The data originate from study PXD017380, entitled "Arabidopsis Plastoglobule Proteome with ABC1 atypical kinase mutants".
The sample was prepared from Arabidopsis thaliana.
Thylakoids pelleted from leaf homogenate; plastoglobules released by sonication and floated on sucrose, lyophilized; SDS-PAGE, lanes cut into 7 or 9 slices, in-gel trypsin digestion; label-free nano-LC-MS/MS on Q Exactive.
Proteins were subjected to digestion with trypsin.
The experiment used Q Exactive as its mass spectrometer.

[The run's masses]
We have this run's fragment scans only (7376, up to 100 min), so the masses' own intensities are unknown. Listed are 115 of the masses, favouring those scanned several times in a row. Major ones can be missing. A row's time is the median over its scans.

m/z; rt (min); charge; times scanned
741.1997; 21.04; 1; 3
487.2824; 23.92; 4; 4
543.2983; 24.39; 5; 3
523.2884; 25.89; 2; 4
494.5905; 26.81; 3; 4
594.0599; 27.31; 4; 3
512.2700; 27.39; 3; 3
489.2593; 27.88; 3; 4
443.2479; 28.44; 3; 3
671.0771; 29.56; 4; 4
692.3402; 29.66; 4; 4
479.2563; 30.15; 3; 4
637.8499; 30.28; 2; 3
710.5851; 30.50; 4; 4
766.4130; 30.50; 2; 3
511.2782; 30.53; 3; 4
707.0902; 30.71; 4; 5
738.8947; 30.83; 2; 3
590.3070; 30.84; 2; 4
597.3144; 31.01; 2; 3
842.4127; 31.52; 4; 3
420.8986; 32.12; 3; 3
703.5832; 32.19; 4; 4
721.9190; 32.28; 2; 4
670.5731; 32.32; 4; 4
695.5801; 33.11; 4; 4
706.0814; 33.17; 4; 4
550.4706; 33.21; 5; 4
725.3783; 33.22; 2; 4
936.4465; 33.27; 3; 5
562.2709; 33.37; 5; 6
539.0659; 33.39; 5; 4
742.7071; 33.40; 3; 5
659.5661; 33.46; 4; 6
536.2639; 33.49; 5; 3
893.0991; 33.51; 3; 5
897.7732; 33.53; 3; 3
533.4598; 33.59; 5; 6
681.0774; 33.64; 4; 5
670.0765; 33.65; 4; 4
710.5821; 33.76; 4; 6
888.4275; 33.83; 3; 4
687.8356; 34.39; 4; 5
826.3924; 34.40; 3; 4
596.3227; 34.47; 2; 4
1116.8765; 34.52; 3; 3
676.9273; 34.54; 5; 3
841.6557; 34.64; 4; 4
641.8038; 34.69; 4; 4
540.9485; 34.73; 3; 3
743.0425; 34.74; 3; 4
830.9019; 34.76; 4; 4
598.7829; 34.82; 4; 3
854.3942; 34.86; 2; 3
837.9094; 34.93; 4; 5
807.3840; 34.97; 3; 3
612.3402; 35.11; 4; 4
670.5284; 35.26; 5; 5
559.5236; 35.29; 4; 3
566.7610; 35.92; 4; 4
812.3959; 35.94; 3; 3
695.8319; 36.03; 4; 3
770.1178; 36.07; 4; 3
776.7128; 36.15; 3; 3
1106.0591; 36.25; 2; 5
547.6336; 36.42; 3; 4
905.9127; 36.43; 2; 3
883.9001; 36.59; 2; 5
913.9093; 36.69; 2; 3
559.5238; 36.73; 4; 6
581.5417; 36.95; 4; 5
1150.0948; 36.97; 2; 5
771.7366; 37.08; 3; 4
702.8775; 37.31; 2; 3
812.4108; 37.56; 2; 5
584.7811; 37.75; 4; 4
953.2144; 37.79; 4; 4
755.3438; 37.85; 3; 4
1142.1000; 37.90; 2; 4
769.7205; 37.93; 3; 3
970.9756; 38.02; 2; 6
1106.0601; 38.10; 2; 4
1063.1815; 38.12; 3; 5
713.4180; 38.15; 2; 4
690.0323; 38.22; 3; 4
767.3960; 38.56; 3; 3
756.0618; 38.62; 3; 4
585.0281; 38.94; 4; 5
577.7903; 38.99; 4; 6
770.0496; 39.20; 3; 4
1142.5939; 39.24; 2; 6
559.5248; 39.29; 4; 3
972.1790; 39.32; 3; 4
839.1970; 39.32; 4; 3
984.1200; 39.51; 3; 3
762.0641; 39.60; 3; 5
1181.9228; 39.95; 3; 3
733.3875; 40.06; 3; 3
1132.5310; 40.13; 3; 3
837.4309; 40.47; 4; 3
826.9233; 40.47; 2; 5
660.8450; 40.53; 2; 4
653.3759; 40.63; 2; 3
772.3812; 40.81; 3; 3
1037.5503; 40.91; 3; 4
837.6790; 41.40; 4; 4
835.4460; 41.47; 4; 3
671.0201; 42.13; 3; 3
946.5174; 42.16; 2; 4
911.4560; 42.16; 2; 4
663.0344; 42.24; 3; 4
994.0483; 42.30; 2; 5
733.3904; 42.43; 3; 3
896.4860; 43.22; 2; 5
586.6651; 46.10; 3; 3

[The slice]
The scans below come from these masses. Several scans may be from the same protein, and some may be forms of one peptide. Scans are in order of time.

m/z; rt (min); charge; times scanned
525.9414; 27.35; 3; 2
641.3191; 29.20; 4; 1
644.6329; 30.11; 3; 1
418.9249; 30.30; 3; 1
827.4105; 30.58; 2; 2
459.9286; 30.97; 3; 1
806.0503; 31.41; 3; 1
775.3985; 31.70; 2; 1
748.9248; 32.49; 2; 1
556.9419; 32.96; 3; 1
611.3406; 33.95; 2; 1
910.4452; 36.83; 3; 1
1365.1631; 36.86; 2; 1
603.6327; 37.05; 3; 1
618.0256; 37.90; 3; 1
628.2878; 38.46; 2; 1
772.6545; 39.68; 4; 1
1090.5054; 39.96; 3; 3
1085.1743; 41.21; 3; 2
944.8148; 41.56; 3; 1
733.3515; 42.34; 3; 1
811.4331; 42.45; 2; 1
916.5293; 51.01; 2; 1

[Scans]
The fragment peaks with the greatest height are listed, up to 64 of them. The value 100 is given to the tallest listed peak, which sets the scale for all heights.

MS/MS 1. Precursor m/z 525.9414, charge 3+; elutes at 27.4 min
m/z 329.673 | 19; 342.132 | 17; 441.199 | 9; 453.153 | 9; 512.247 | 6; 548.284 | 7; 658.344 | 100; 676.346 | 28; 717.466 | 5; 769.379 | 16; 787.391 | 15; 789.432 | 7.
Best hit: GFKNTAGIEPEDVAK
Probability: 90%
Other contenders: -
Protein: Glycine dehydrogenase (decarboxylating) 1, mitochondrial (GLDP1, Q94B78) (or a close relative)
Annotated peaks: 658.344 [y(6)], 329.673 [y(6)^2], 787.391 [y(7) +E], 548.284 [b(5)], 676.346 [b(7) +AG], 789.432 [b(8) +I], 769.379 [y(7)-H2O], 342.132 [internal PED], 441.199 [internal PEDV]

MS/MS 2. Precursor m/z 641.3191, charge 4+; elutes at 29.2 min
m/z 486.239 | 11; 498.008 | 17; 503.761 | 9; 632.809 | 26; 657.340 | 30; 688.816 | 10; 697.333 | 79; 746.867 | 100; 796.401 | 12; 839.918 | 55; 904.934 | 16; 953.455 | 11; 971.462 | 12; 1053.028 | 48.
Best hit: AEEKPTVESVVEEETKDREETK
Probability: 90%
Other contenders: -
Protein: Neurofilament protein-like protein (At3g05900, F4J9K9)
Annotated peaks: 503.761 [y(8)^2], 632.809 [y(10)^2 +EE], 697.333 [y(11)^2 +E], 746.867 [y(12)^2 +V], 796.401 [y(13)^2 +V], 839.918 [y(14)^2 +S], 1053.028 [y(18)^2], 486.239 [b(9)^2], 688.816 [y(11)-NH3^2], 953.455 [b(9)-H2O]

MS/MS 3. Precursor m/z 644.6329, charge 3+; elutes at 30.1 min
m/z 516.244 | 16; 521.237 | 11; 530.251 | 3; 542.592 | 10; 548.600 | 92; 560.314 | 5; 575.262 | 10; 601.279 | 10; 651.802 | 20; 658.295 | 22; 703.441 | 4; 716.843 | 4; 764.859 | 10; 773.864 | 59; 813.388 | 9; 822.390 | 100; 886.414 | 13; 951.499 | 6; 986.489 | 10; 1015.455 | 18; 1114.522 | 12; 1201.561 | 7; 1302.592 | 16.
Best hit: SSNPPFTSVELDHSDSGR
Probability: 99%
Other contenders: -
Protein: Stromal processing peptidase, chloroplastic (SPP, Q9FIH8)
Annotated peaks: 521.237 [y(5)], 658.295 [y(6) +H], 886.414 [y(8) +LD], 1015.455 [y(9) +E], 1114.522 [y(10) +V], 1201.561 [y(11) +S], 601.279 [y(11)^2], 1302.592 [y(12) +T], 651.802 [y(12)^2], 773.864 [y(14)^2 +PF], 822.390 [y(15)^2 +P], 548.600 [y(15)^3], 764.859 [y(14)-H2O^2], 813.388 [y(15)-H2O^2]

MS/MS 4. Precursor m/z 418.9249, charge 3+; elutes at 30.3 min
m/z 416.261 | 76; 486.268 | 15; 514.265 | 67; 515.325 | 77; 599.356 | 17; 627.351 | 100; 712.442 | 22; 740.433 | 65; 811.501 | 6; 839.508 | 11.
Best hit: IRDEILVIQR
Probability: 90%
Other contenders: -
Protein: Alpha-glucan water dikinase 1, chloroplastic (GWD1, Q9SAC6) (or a close relative)
Annotated peaks: 416.261 [y(3) +IQR], 515.325 [y(4) +V], 514.265 [b(4)], 627.351 [b(5) +I], 740.433 [b(6) +L], 839.508 [b(7) +V], 486.268 [a(4)], 599.356 [a(5)], 712.442 [a(6)]

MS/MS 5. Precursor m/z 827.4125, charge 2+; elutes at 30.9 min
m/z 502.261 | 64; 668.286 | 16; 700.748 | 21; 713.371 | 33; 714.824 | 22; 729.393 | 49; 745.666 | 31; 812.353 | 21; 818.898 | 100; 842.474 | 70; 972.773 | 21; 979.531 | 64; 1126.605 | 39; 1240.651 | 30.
Best hit: NNGQNFHINLPTER
Probability: 99%
Other contenders: -
Protein: Alpha-glucan water dikinase 1, chloroplastic (GWD1, Q9SAC6)
Annotated peaks: 502.261 [y(4)], 729.393 [y(6) +NL], 842.474 [y(7) +I], 979.531 [y(8) +H], 1126.605 [y(9) +F], 1240.651 [y(10) +N], 713.371 [y(12)^2 +GQ], 812.353 [b(7)], 818.898 [precursor-NH3^2]

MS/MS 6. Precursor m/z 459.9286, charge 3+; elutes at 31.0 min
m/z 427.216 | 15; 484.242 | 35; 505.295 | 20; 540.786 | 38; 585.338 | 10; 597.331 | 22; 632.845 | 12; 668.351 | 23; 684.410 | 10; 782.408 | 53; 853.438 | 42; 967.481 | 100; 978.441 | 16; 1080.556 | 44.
Best hit: IAILNANYMAKR
Probability: 99%
Other contenders: -
Protein: Glycine dehydrogenase (decarboxylating) 1, mitochondrial (GLDP1, Q94B78) (or a close relative)
Annotated peaks: 505.295 [y(4)], 668.351 [y(5) +Y], 782.408 [y(6) +N], 853.438 [y(7) +A], 427.216 [y(7)^2], 967.481 [y(8) +N], 484.242 [y(8)^2], 1080.556 [y(9) +L], 540.786 [y(9)^2], 597.331 [y(10)^2 +I], 632.845 [y(11)^2 +A]

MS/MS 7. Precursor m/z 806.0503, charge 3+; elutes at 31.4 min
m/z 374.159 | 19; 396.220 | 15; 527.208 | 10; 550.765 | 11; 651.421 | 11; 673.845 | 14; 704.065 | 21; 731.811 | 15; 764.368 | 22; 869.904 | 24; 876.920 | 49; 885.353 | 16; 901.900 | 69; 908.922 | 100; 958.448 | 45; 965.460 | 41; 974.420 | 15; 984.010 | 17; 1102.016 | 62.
Best hit: NVC(cam)IIPVSAHGTNPASAAM(ox)C(pam)GMK
Probability: 20%
Other contenders: NVC(cam)IIPVSAHGTNPASAAMC(pam)GM(ox)K (10%); none of these (70%)
Too few site-determining ions to place the modification firmly.
Protein: Glycine dehydrogenase (decarboxylating) 1, mitochondrial (GLDP1, Q94B78) (or a close relative), if the peptide is right
Annotated peaks (top candidate): 885.353 [y(8)], 731.811 [y(14)^2], 908.922 [y(18)^2], 965.460 [y(19)^2 +I], 1102.016 [y(21)^2 +C(cam)I], 876.920 [y(18)-CH4SO^2], 673.845 [b(13)-NH3^2]

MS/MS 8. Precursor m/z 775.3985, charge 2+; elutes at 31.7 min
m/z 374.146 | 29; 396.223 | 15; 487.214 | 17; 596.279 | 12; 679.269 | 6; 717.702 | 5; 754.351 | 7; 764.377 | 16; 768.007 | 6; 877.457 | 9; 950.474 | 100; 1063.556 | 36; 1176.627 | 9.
Best hit: NVC(cam)IIPVSAHGTNPA
Probability: 90%
Other contenders: -
Protein: Glycine dehydrogenase (decarboxylating) 1, mitochondrial (GLDP1, Q94B78) (or a close relative)
Annotated peaks: 596.279 [y(6)], 754.351 [y(8) +SA], 950.474 [y(10) +PV], 1063.556 [y(11) +I], 1176.627 [y(12) +I], 374.146 [b(3) +NVC(cam)]

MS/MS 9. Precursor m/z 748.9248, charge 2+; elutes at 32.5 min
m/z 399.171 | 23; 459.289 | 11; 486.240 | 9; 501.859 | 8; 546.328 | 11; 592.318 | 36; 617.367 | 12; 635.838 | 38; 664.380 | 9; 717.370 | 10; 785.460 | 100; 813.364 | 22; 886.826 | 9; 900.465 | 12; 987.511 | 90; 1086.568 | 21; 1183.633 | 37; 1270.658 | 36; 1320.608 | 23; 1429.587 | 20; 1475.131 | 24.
Best hit: ILSPVSDPAASIAQK
Probability: 99%
Other contenders: -
Protein: Pyruvate, phosphate dikinase 1, chloroplastic (PPDK, O23404)
Annotated peaks: 459.289 [y(4)], 546.328 [y(5) +S], 617.367 [y(6) +A], 785.460 [y(8) +PA], 900.465 [y(9) +D], 987.511 [y(10) +S], 1086.568 [y(11) +V], 1183.633 [y(12) +P], 592.318 [y(12)^2], 1270.658 [y(13) +S], 635.838 [y(13)^2]

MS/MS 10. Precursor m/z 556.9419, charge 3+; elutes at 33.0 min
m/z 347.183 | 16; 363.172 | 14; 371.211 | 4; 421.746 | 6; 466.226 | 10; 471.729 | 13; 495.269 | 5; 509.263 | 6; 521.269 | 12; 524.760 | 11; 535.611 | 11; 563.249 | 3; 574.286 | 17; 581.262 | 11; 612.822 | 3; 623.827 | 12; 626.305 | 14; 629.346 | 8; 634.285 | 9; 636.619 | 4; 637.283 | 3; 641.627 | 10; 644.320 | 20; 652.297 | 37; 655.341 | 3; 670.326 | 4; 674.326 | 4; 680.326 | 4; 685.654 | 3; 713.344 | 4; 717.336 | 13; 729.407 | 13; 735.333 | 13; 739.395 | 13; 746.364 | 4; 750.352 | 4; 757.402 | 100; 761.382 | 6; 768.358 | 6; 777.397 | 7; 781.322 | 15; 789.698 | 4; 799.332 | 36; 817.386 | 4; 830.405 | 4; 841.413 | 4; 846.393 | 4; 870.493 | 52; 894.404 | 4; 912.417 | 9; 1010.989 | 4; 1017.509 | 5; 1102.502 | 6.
Best hit: GAPHPPSLLM(ox)ADTW(diox)K
Probability: 85%
Other contenders: none of these (15%)
Protein: Glycine dehydrogenase (decarboxylating) 1, mitochondrial (GLDP1, Q94B78) (or a close relative)
Annotated peaks: 466.226 [y(3) +TW(diox)K], 581.262 [y(4) +D], 652.297 [y(5) +A], 799.332 [y(6) +M(ox)], 912.417 [y(7) +L], 363.172 [b(4)], 644.320 [b(7) +PPS], 757.402 [b(8) +L], 870.493 [b(9) +L], 1017.509 [b(10) +M(ox)], 509.263 [b(10)^2], 563.249 [y(4)-H2O], 634.285 [y(5)-H2O], 735.333 [y(6)-CH4SO], 781.322 [y(6)-H2O], 894.404 [y(7)-H2O], 713.344 [y(12)-H2O^2], 626.305 [b(7)-H2O], 739.395 [b(8)-H2O], 729.407 [a(8)], 535.611 [precursor-CH4SO^3], 629.346 [internal PHPPSL]

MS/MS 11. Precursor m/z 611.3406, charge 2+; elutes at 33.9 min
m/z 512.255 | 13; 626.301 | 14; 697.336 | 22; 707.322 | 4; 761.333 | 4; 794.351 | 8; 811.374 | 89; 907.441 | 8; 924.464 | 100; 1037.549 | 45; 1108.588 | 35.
Compared with scan 6, the neutral mass is about 156.10 Da lighter. Moved by the same mass: that scan's y(5) to 512.255 (y(4) here), y(6) to 626.301 (y(5) here), y(7) to 697.336 (y(6) here), y(8) to 811.374 (y(7) here), y(9) to 924.464 (y(8) here).
Best hit: IAILNANYMAK
Probability: 99%
Other contenders: -
Protein: Glycine dehydrogenase (decarboxylating) 1, mitochondrial (GLDP1, Q94B78) (or a close relative)
Annotated peaks: 512.255 [y(4)], 626.301 [y(5) +N], 697.336 [y(6) +A], 811.374 [y(7) +N], 924.464 [y(8) +L], 1037.549 [y(9) +I], 1108.588 [y(10) +A], 794.351 [y(7)-NH3], 907.441 [y(8)-NH3]

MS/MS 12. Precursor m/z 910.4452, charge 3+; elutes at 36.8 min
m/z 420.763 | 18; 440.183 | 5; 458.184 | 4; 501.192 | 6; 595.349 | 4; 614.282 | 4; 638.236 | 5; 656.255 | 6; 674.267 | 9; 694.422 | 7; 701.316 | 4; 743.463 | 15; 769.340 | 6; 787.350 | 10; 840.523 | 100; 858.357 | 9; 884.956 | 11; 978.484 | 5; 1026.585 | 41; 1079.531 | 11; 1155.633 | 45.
Best hit: EVNDSELSSPSSDNLEDAPPSISLVK
Probability: 90%
Other contenders: -
Protein: Alpha-glucan water dikinase 1, chloroplastic (GWD1, Q9SAC6)
Annotated peaks: 743.463 [y(7)], 840.523 [y(8) +P], 420.763 [y(8)^2], 1026.585 [y(10) +DA], 1155.633 [y(11) +E], 884.956 [y(17)^2], 458.184 [b(4)], 674.267 [b(6) +SE], 787.350 [b(7) +L], 440.183 [b(4)-H2O], 656.255 [b(6)-H2O], 769.340 [b(7)-H2O], 595.349 [internal PPSISL], 614.282 [internal PSSDNL]

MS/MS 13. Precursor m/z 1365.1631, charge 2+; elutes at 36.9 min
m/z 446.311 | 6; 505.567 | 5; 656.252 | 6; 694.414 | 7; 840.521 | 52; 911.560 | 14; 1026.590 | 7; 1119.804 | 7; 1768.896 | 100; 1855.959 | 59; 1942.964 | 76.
Best hit: EVNDSELSSPSSDNLEDAPPSISLVK
Probability: 60%
Other contenders: none of these (40%)
Protein: Alpha-glucan water dikinase 1, chloroplastic (GWD1, Q9SAC6), if the peptide is right
Annotated peaks: 840.521 [y(8)], 911.560 [y(9) +A], 1026.590 [y(10) +D], 1768.896 [y(17)], 1855.959 [y(18) +S], 1942.964 [y(19) +S], 656.252 [b(6)-H2O]

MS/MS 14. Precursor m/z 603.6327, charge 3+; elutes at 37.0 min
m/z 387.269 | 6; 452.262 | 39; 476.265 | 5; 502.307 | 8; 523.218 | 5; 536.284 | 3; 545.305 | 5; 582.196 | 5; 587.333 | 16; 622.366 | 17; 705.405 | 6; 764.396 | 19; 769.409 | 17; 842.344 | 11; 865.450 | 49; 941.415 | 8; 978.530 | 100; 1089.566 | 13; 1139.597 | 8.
Best hit: FLDM(ox)FGDVVM(ox)GIPHAK
Probability: 90%
Other contenders: -
Protein: Pyruvate, phosphate dikinase 1, chloroplastic (PPDK, O23404)
Annotated peaks: 452.262 [y(4)], 622.366 [y(6) +GI], 769.409 [y(7) +M(ox)], 1139.597 [y(11)], 523.218 [b(4)], 842.344 [b(7) +FGD], 941.415 [b(8) +V], 705.405 [y(7)-CH4SO]

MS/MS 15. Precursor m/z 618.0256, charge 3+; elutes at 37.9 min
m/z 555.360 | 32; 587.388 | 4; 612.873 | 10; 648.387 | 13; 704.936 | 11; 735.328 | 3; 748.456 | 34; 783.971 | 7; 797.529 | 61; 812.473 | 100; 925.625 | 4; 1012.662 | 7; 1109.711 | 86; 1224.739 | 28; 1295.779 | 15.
Best hit: DIGASLADPSKPLLLSVR
Probability: 99%
Other contenders: -
Protein: Pyruvate, phosphate dikinase 1, chloroplastic (PPDK, O23404)
Annotated peaks: 587.388 [y(5)], 797.529 [y(7) +PL], 925.625 [y(8) +K], 1012.662 [y(9) +S], 1109.711 [y(10) +P], 555.360 [y(10)^2], 1224.739 [y(11) +D], 612.873 [y(11)^2], 1295.779 [y(12) +A], 648.387 [y(12)^2], 704.936 [y(13)^2 +L], 748.456 [y(14)^2 +S], 783.971 [y(15)^2 +A], 812.473 [y(16)^2 +G]

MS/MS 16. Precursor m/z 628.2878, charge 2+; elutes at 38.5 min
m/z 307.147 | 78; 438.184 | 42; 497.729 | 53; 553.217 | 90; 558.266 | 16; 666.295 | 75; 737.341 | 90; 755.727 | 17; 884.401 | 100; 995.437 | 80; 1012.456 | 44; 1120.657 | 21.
Best hit: GWQFALDMC(cam)K
Probability: 99%
Other contenders: -
Protein: Alpha-glucan water dikinase 1, chloroplastic (GWD1, Q9SAC6)
Annotated peaks: 307.147 [y(2) +C(cam)K], 438.184 [y(3) +M], 553.217 [y(4) +D], 666.295 [y(5) +L], 737.341 [y(6) +A], 884.401 [y(7) +F], 1012.456 [y(8) +Q], 995.437 [y(8)-NH3], 497.729 [y(8)-H2O^2]

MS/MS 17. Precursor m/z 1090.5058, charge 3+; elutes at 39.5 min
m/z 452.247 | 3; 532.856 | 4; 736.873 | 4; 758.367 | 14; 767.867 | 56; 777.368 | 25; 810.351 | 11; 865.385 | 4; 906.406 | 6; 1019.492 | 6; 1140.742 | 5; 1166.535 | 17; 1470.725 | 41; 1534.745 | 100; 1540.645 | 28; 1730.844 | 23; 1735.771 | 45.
Best hit: LMDYGFHGPTM(ox)SWPVPGTLM(ox)IEPTESESK
Probability: 30%
Other contenders: LM(ox)DYGFHGPTMSWPVPGTLM(ox)IEPTESESK (25%); none of these (45%)
Too few site-determining ions to place the modification firmly.
Protein: Glycine dehydrogenase (decarboxylating) 1, mitochondrial (GLDP1, Q94B78) (or a close relative), if the peptide is right
Annotated peaks (top candidate): 777.368 [y(7)], 906.406 [y(8) +E], 1019.492 [y(9) +I], 1166.535 [y(10) +M(ox)], 1534.745 [y(14)], 767.867 [y(14)^2], 1730.844 [y(16) +PV], 1735.771 [b(15)]

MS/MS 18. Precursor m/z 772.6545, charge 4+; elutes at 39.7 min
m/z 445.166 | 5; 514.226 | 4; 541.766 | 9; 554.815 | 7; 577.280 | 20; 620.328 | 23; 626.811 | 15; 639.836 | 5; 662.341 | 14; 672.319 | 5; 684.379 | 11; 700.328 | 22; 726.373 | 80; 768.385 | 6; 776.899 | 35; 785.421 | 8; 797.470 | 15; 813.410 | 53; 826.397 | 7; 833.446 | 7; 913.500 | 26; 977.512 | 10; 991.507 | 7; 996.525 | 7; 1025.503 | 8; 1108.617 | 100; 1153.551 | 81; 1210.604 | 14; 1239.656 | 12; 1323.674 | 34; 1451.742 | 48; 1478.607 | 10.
Best hit: VRGEEEIPDGAVAVLTPDMPDVLSHVSVR
Probability: 99%
Other contenders: -
Protein: Alpha-glucan water dikinase 1, chloroplastic (GWD1, Q9SAC6)
Annotated peaks: 684.379 [y(6)], 797.470 [y(7) +L], 1108.617 [y(10) +PDV], 554.815 [y(10)^2], 1239.656 [y(11) +M], 620.328 [y(11)^2], 1451.742 [y(13) +PD], 726.373 [y(13)^2], 776.899 [y(14)^2 +T], 833.446 [y(15)^2 +L], 700.328 [b(6)], 813.410 [b(7) +I], 1025.503 [b(9) +PD], 541.766 [b(10)^2 +G], 1153.551 [b(11) +A], 577.280 [b(11)^2], 626.811 [b(12)^2 +V], 1323.674 [b(13) +A], 662.341 [b(13)^2], 785.421 [a(7)], 768.385 [precursor-NH3^4]

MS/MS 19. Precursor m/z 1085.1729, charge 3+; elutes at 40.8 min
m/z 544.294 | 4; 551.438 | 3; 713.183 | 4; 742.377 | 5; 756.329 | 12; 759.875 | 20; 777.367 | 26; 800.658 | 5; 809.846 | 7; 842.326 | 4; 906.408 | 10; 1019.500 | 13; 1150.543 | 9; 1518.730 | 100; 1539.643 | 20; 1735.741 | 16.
Best hit: LMDYGFHGPTM(ox)SWPVPGTLMIEPTESESK
Probability: 30%
Other contenders: LM(ox)DYGFHGPTMSWPVPGTLMIEPTESESK (30%); none of these (40%)
Too few site-determining ions to place the modification firmly.
Protein: Glycine dehydrogenase (decarboxylating) 1, mitochondrial (GLDP1, Q94B78) (or a close relative), if the peptide is right
Annotated peaks (top candidate): 777.367 [y(7)], 906.408 [y(8) +E], 1019.500 [y(9) +I], 1150.543 [y(10) +M], 1518.730 [y(14)], 759.875 [y(14)^2], 1539.643 [b(13)], 1735.741 [b(15) +PV], 809.846 [b(14)-H2O^2]

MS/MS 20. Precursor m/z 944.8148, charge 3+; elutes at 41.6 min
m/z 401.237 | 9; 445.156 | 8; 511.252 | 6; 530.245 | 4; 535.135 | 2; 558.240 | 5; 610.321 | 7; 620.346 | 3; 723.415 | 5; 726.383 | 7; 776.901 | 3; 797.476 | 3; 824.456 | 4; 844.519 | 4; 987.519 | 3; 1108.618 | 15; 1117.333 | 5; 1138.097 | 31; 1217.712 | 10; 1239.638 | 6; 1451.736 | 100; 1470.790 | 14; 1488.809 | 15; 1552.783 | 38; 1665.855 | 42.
Compared with scan 18, this peptide measures about 255.17 Da lighter. The peaks in common include that scan's y(7), y(10), y(11), y(13), y(13)^2 and y(14)^2. Moved by the same mass: scan 18's b(6) to 445.156 (b(4) here), b(7) to 558.240 (b(5) here).
Best hit: GEEEIPDGAVAVLTPDMPDVLSHVSVR
Probability: 90%
Other contenders: -
Protein: Alpha-glucan water dikinase 1, chloroplastic (GWD1, Q9SAC6)
Annotated peaks: 797.476 [y(7)], 1108.618 [y(10) +PDV], 1239.638 [y(11) +M], 1451.736 [y(13) +PD], 726.383 [y(13)^2], 1552.783 [y(14) +T], 776.901 [y(14)^2], 1665.855 [y(15) +L], 1138.097 [y(22)^2], 445.156 [b(4)], 558.240 [b(5) +I], 530.245 [a(5)], 511.252 [internal PDGAVA]

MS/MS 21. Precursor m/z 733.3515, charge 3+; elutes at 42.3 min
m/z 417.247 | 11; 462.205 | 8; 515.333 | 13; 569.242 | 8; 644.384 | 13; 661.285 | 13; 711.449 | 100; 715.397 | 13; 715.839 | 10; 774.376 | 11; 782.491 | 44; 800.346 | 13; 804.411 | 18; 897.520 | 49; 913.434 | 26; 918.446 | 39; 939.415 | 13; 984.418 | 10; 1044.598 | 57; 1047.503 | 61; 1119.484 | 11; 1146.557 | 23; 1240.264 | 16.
Best hit: FMPEAYAELVENC(cam)NILER
Probability: 90%
Other contenders: -
Protein: Pyruvate, phosphate dikinase 1, chloroplastic (PPDK, O23404)
Annotated peaks: 417.247 [y(3) +LER], 644.384 [y(5) +NI], 804.411 [y(6) +C(cam)], 918.446 [y(7) +N], 1047.503 [y(8) +E], 1146.557 [y(9) +V], 939.415 [b(8)], 661.285 [internal PEAYAE]
Likely also present: ALGEAQDDILQFDAPVLINR (3+, m/z 733.39): 515.333 [y(4)], 782.491 [y(7)], 800.346 [b(8)], 897.520 [y(8)], 913.434 [b(9)]

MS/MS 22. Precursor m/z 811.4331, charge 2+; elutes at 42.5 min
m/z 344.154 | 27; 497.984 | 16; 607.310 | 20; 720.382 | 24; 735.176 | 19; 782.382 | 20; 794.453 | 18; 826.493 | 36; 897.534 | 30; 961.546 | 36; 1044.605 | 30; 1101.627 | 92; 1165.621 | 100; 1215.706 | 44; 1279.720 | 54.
Best hit: SAGQLGFAGILVWM(ox)R
Probability: 90%
Other contenders: -
Protein: Alpha-glucan water dikinase 1, chloroplastic (GWD1, Q9SAC6)
Annotated peaks: 607.310 [y(4)], 720.382 [y(5) +L], 961.546 [y(8) +AGI], 1165.621 [y(10) +GF], 344.154 [b(4)], 826.493 [y(7)-CH4SO], 897.534 [y(8)-CH4SO], 1044.605 [y(9)-CH4SO], 1101.627 [y(10)-CH4SO]

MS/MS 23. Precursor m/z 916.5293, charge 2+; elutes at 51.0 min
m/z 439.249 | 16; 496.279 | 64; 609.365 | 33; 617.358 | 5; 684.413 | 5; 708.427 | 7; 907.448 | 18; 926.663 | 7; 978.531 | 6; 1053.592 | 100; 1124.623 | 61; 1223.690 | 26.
Best hit: (pyro)-QTLLGLVAPPELVEELK
Probability: 90%
Other contenders: -
Protein: Alpha-glucan water dikinase 1, chloroplastic (GWD1, Q9SAC6)
Annotated peaks: 617.358 [y(5)], 1053.592 [y(9)], 1124.623 [y(10) +A], 1223.690 [y(11) +V], 439.249 [b(4)], 496.279 [b(5) +G], 609.365 [b(6) +L], 708.427 [b(7) +V]

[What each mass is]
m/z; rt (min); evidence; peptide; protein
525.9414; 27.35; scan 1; GFKNTAGIEPEDVAK; GLDP1 (or a close relative)
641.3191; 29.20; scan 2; AEEKPTVESVVEEETKDREETK; Neurofilament protein-like protein (F4J9K9)
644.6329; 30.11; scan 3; SSNPPFTSVELDHSDSGR; SPP
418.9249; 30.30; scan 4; IRDEILVIQR; GWD1 (or a close relative)
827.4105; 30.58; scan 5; NNGQNFHINLPTER; GWD1
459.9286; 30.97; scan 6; IAILNANYMAKR; GLDP1 (or a close relative)
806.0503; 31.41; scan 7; NVC(cam)IIPVSAHGTNPASAAM(ox)C(pam)GMK (only a guess); GLDP1 (or a close relative), if the peptide is right
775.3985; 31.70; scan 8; NVC(cam)IIPVSAHGTNPA; GLDP1 (or a close relative)
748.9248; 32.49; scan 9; ILSPVSDPAASIAQK; PPDK
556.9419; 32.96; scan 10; GAPHPPSLLM(ox)ADTW(diox)K; GLDP1 (or a close relative)
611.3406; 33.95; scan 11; IAILNANYMAK; GLDP1 (or a close relative)
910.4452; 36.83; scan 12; EVNDSELSSPSSDNLEDAPPSISLVK; GWD1
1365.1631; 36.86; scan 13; EVNDSELSSPSSDNLEDAPPSISLVK (uncertain); GWD1, if the peptide is right
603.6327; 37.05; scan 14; FLDM(ox)FGDVVM(ox)GIPHAK; PPDK
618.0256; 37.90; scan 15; DIGASLADPSKPLLLSVR; PPDK
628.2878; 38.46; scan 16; GWQFALDMC(cam)K; GWD1
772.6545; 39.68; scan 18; VRGEEEIPDGAVAVLTPDMPDVLSHVSVR; GWD1
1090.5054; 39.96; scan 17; LMDYGFHGPTM(ox)SWPVPGTLM(ox)IEPTESESK (only a guess); GLDP1 (or a close relative), if the peptide is right
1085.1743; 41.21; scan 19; LMDYGFHGPTM(ox)SWPVPGTLMIEPTESESK (only a guess); GLDP1 (or a close relative), if the peptide is right
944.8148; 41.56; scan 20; GEEEIPDGAVAVLTPDMPDVLSHVSVR; GWD1
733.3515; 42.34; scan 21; FMPEAYAELVENC(cam)NILER; PPDK
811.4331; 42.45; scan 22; SAGQLGFAGILVWM(ox)R; GWD1
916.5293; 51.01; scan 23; (pyro)-QTLLGLVAPPELVEELK; GWD1

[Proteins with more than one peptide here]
- Scans 1, 6, 8, 10 and 11: 5 peptides of Glycine dehydrogenase (decarboxylating) 1, mitochondrial (GLDP1, Q94B78). These scans cover residues 662-676, 855-866, 892-906 and 970-984 of its 1037 residues. Each could also come from a close relative. Scans 7, 17 and 19 may belong here too.
- Scans 4, 5, 12, 16, 18, 20, 22 and 23: 8 peptides of Alpha-glucan water dikinase 1, chloroplastic (GWD1, Q9SAC6). These scans cover residues 190-203, 528-542, 606-615, 848-857, 980-1008, 1049-1074 and 1160-1176 of its 1399 residues. 1 of the peptides could also come from a close relative. Scan 13 may belong here too.
- Scans 9, 14, 15 and 21: 4 peptides of Pyruvate, phosphate dikinase 1, chloroplastic (PPDK, O23404). These scans cover residues 77-91, 167-184, 227-242 and 387-404 of its 963 residues.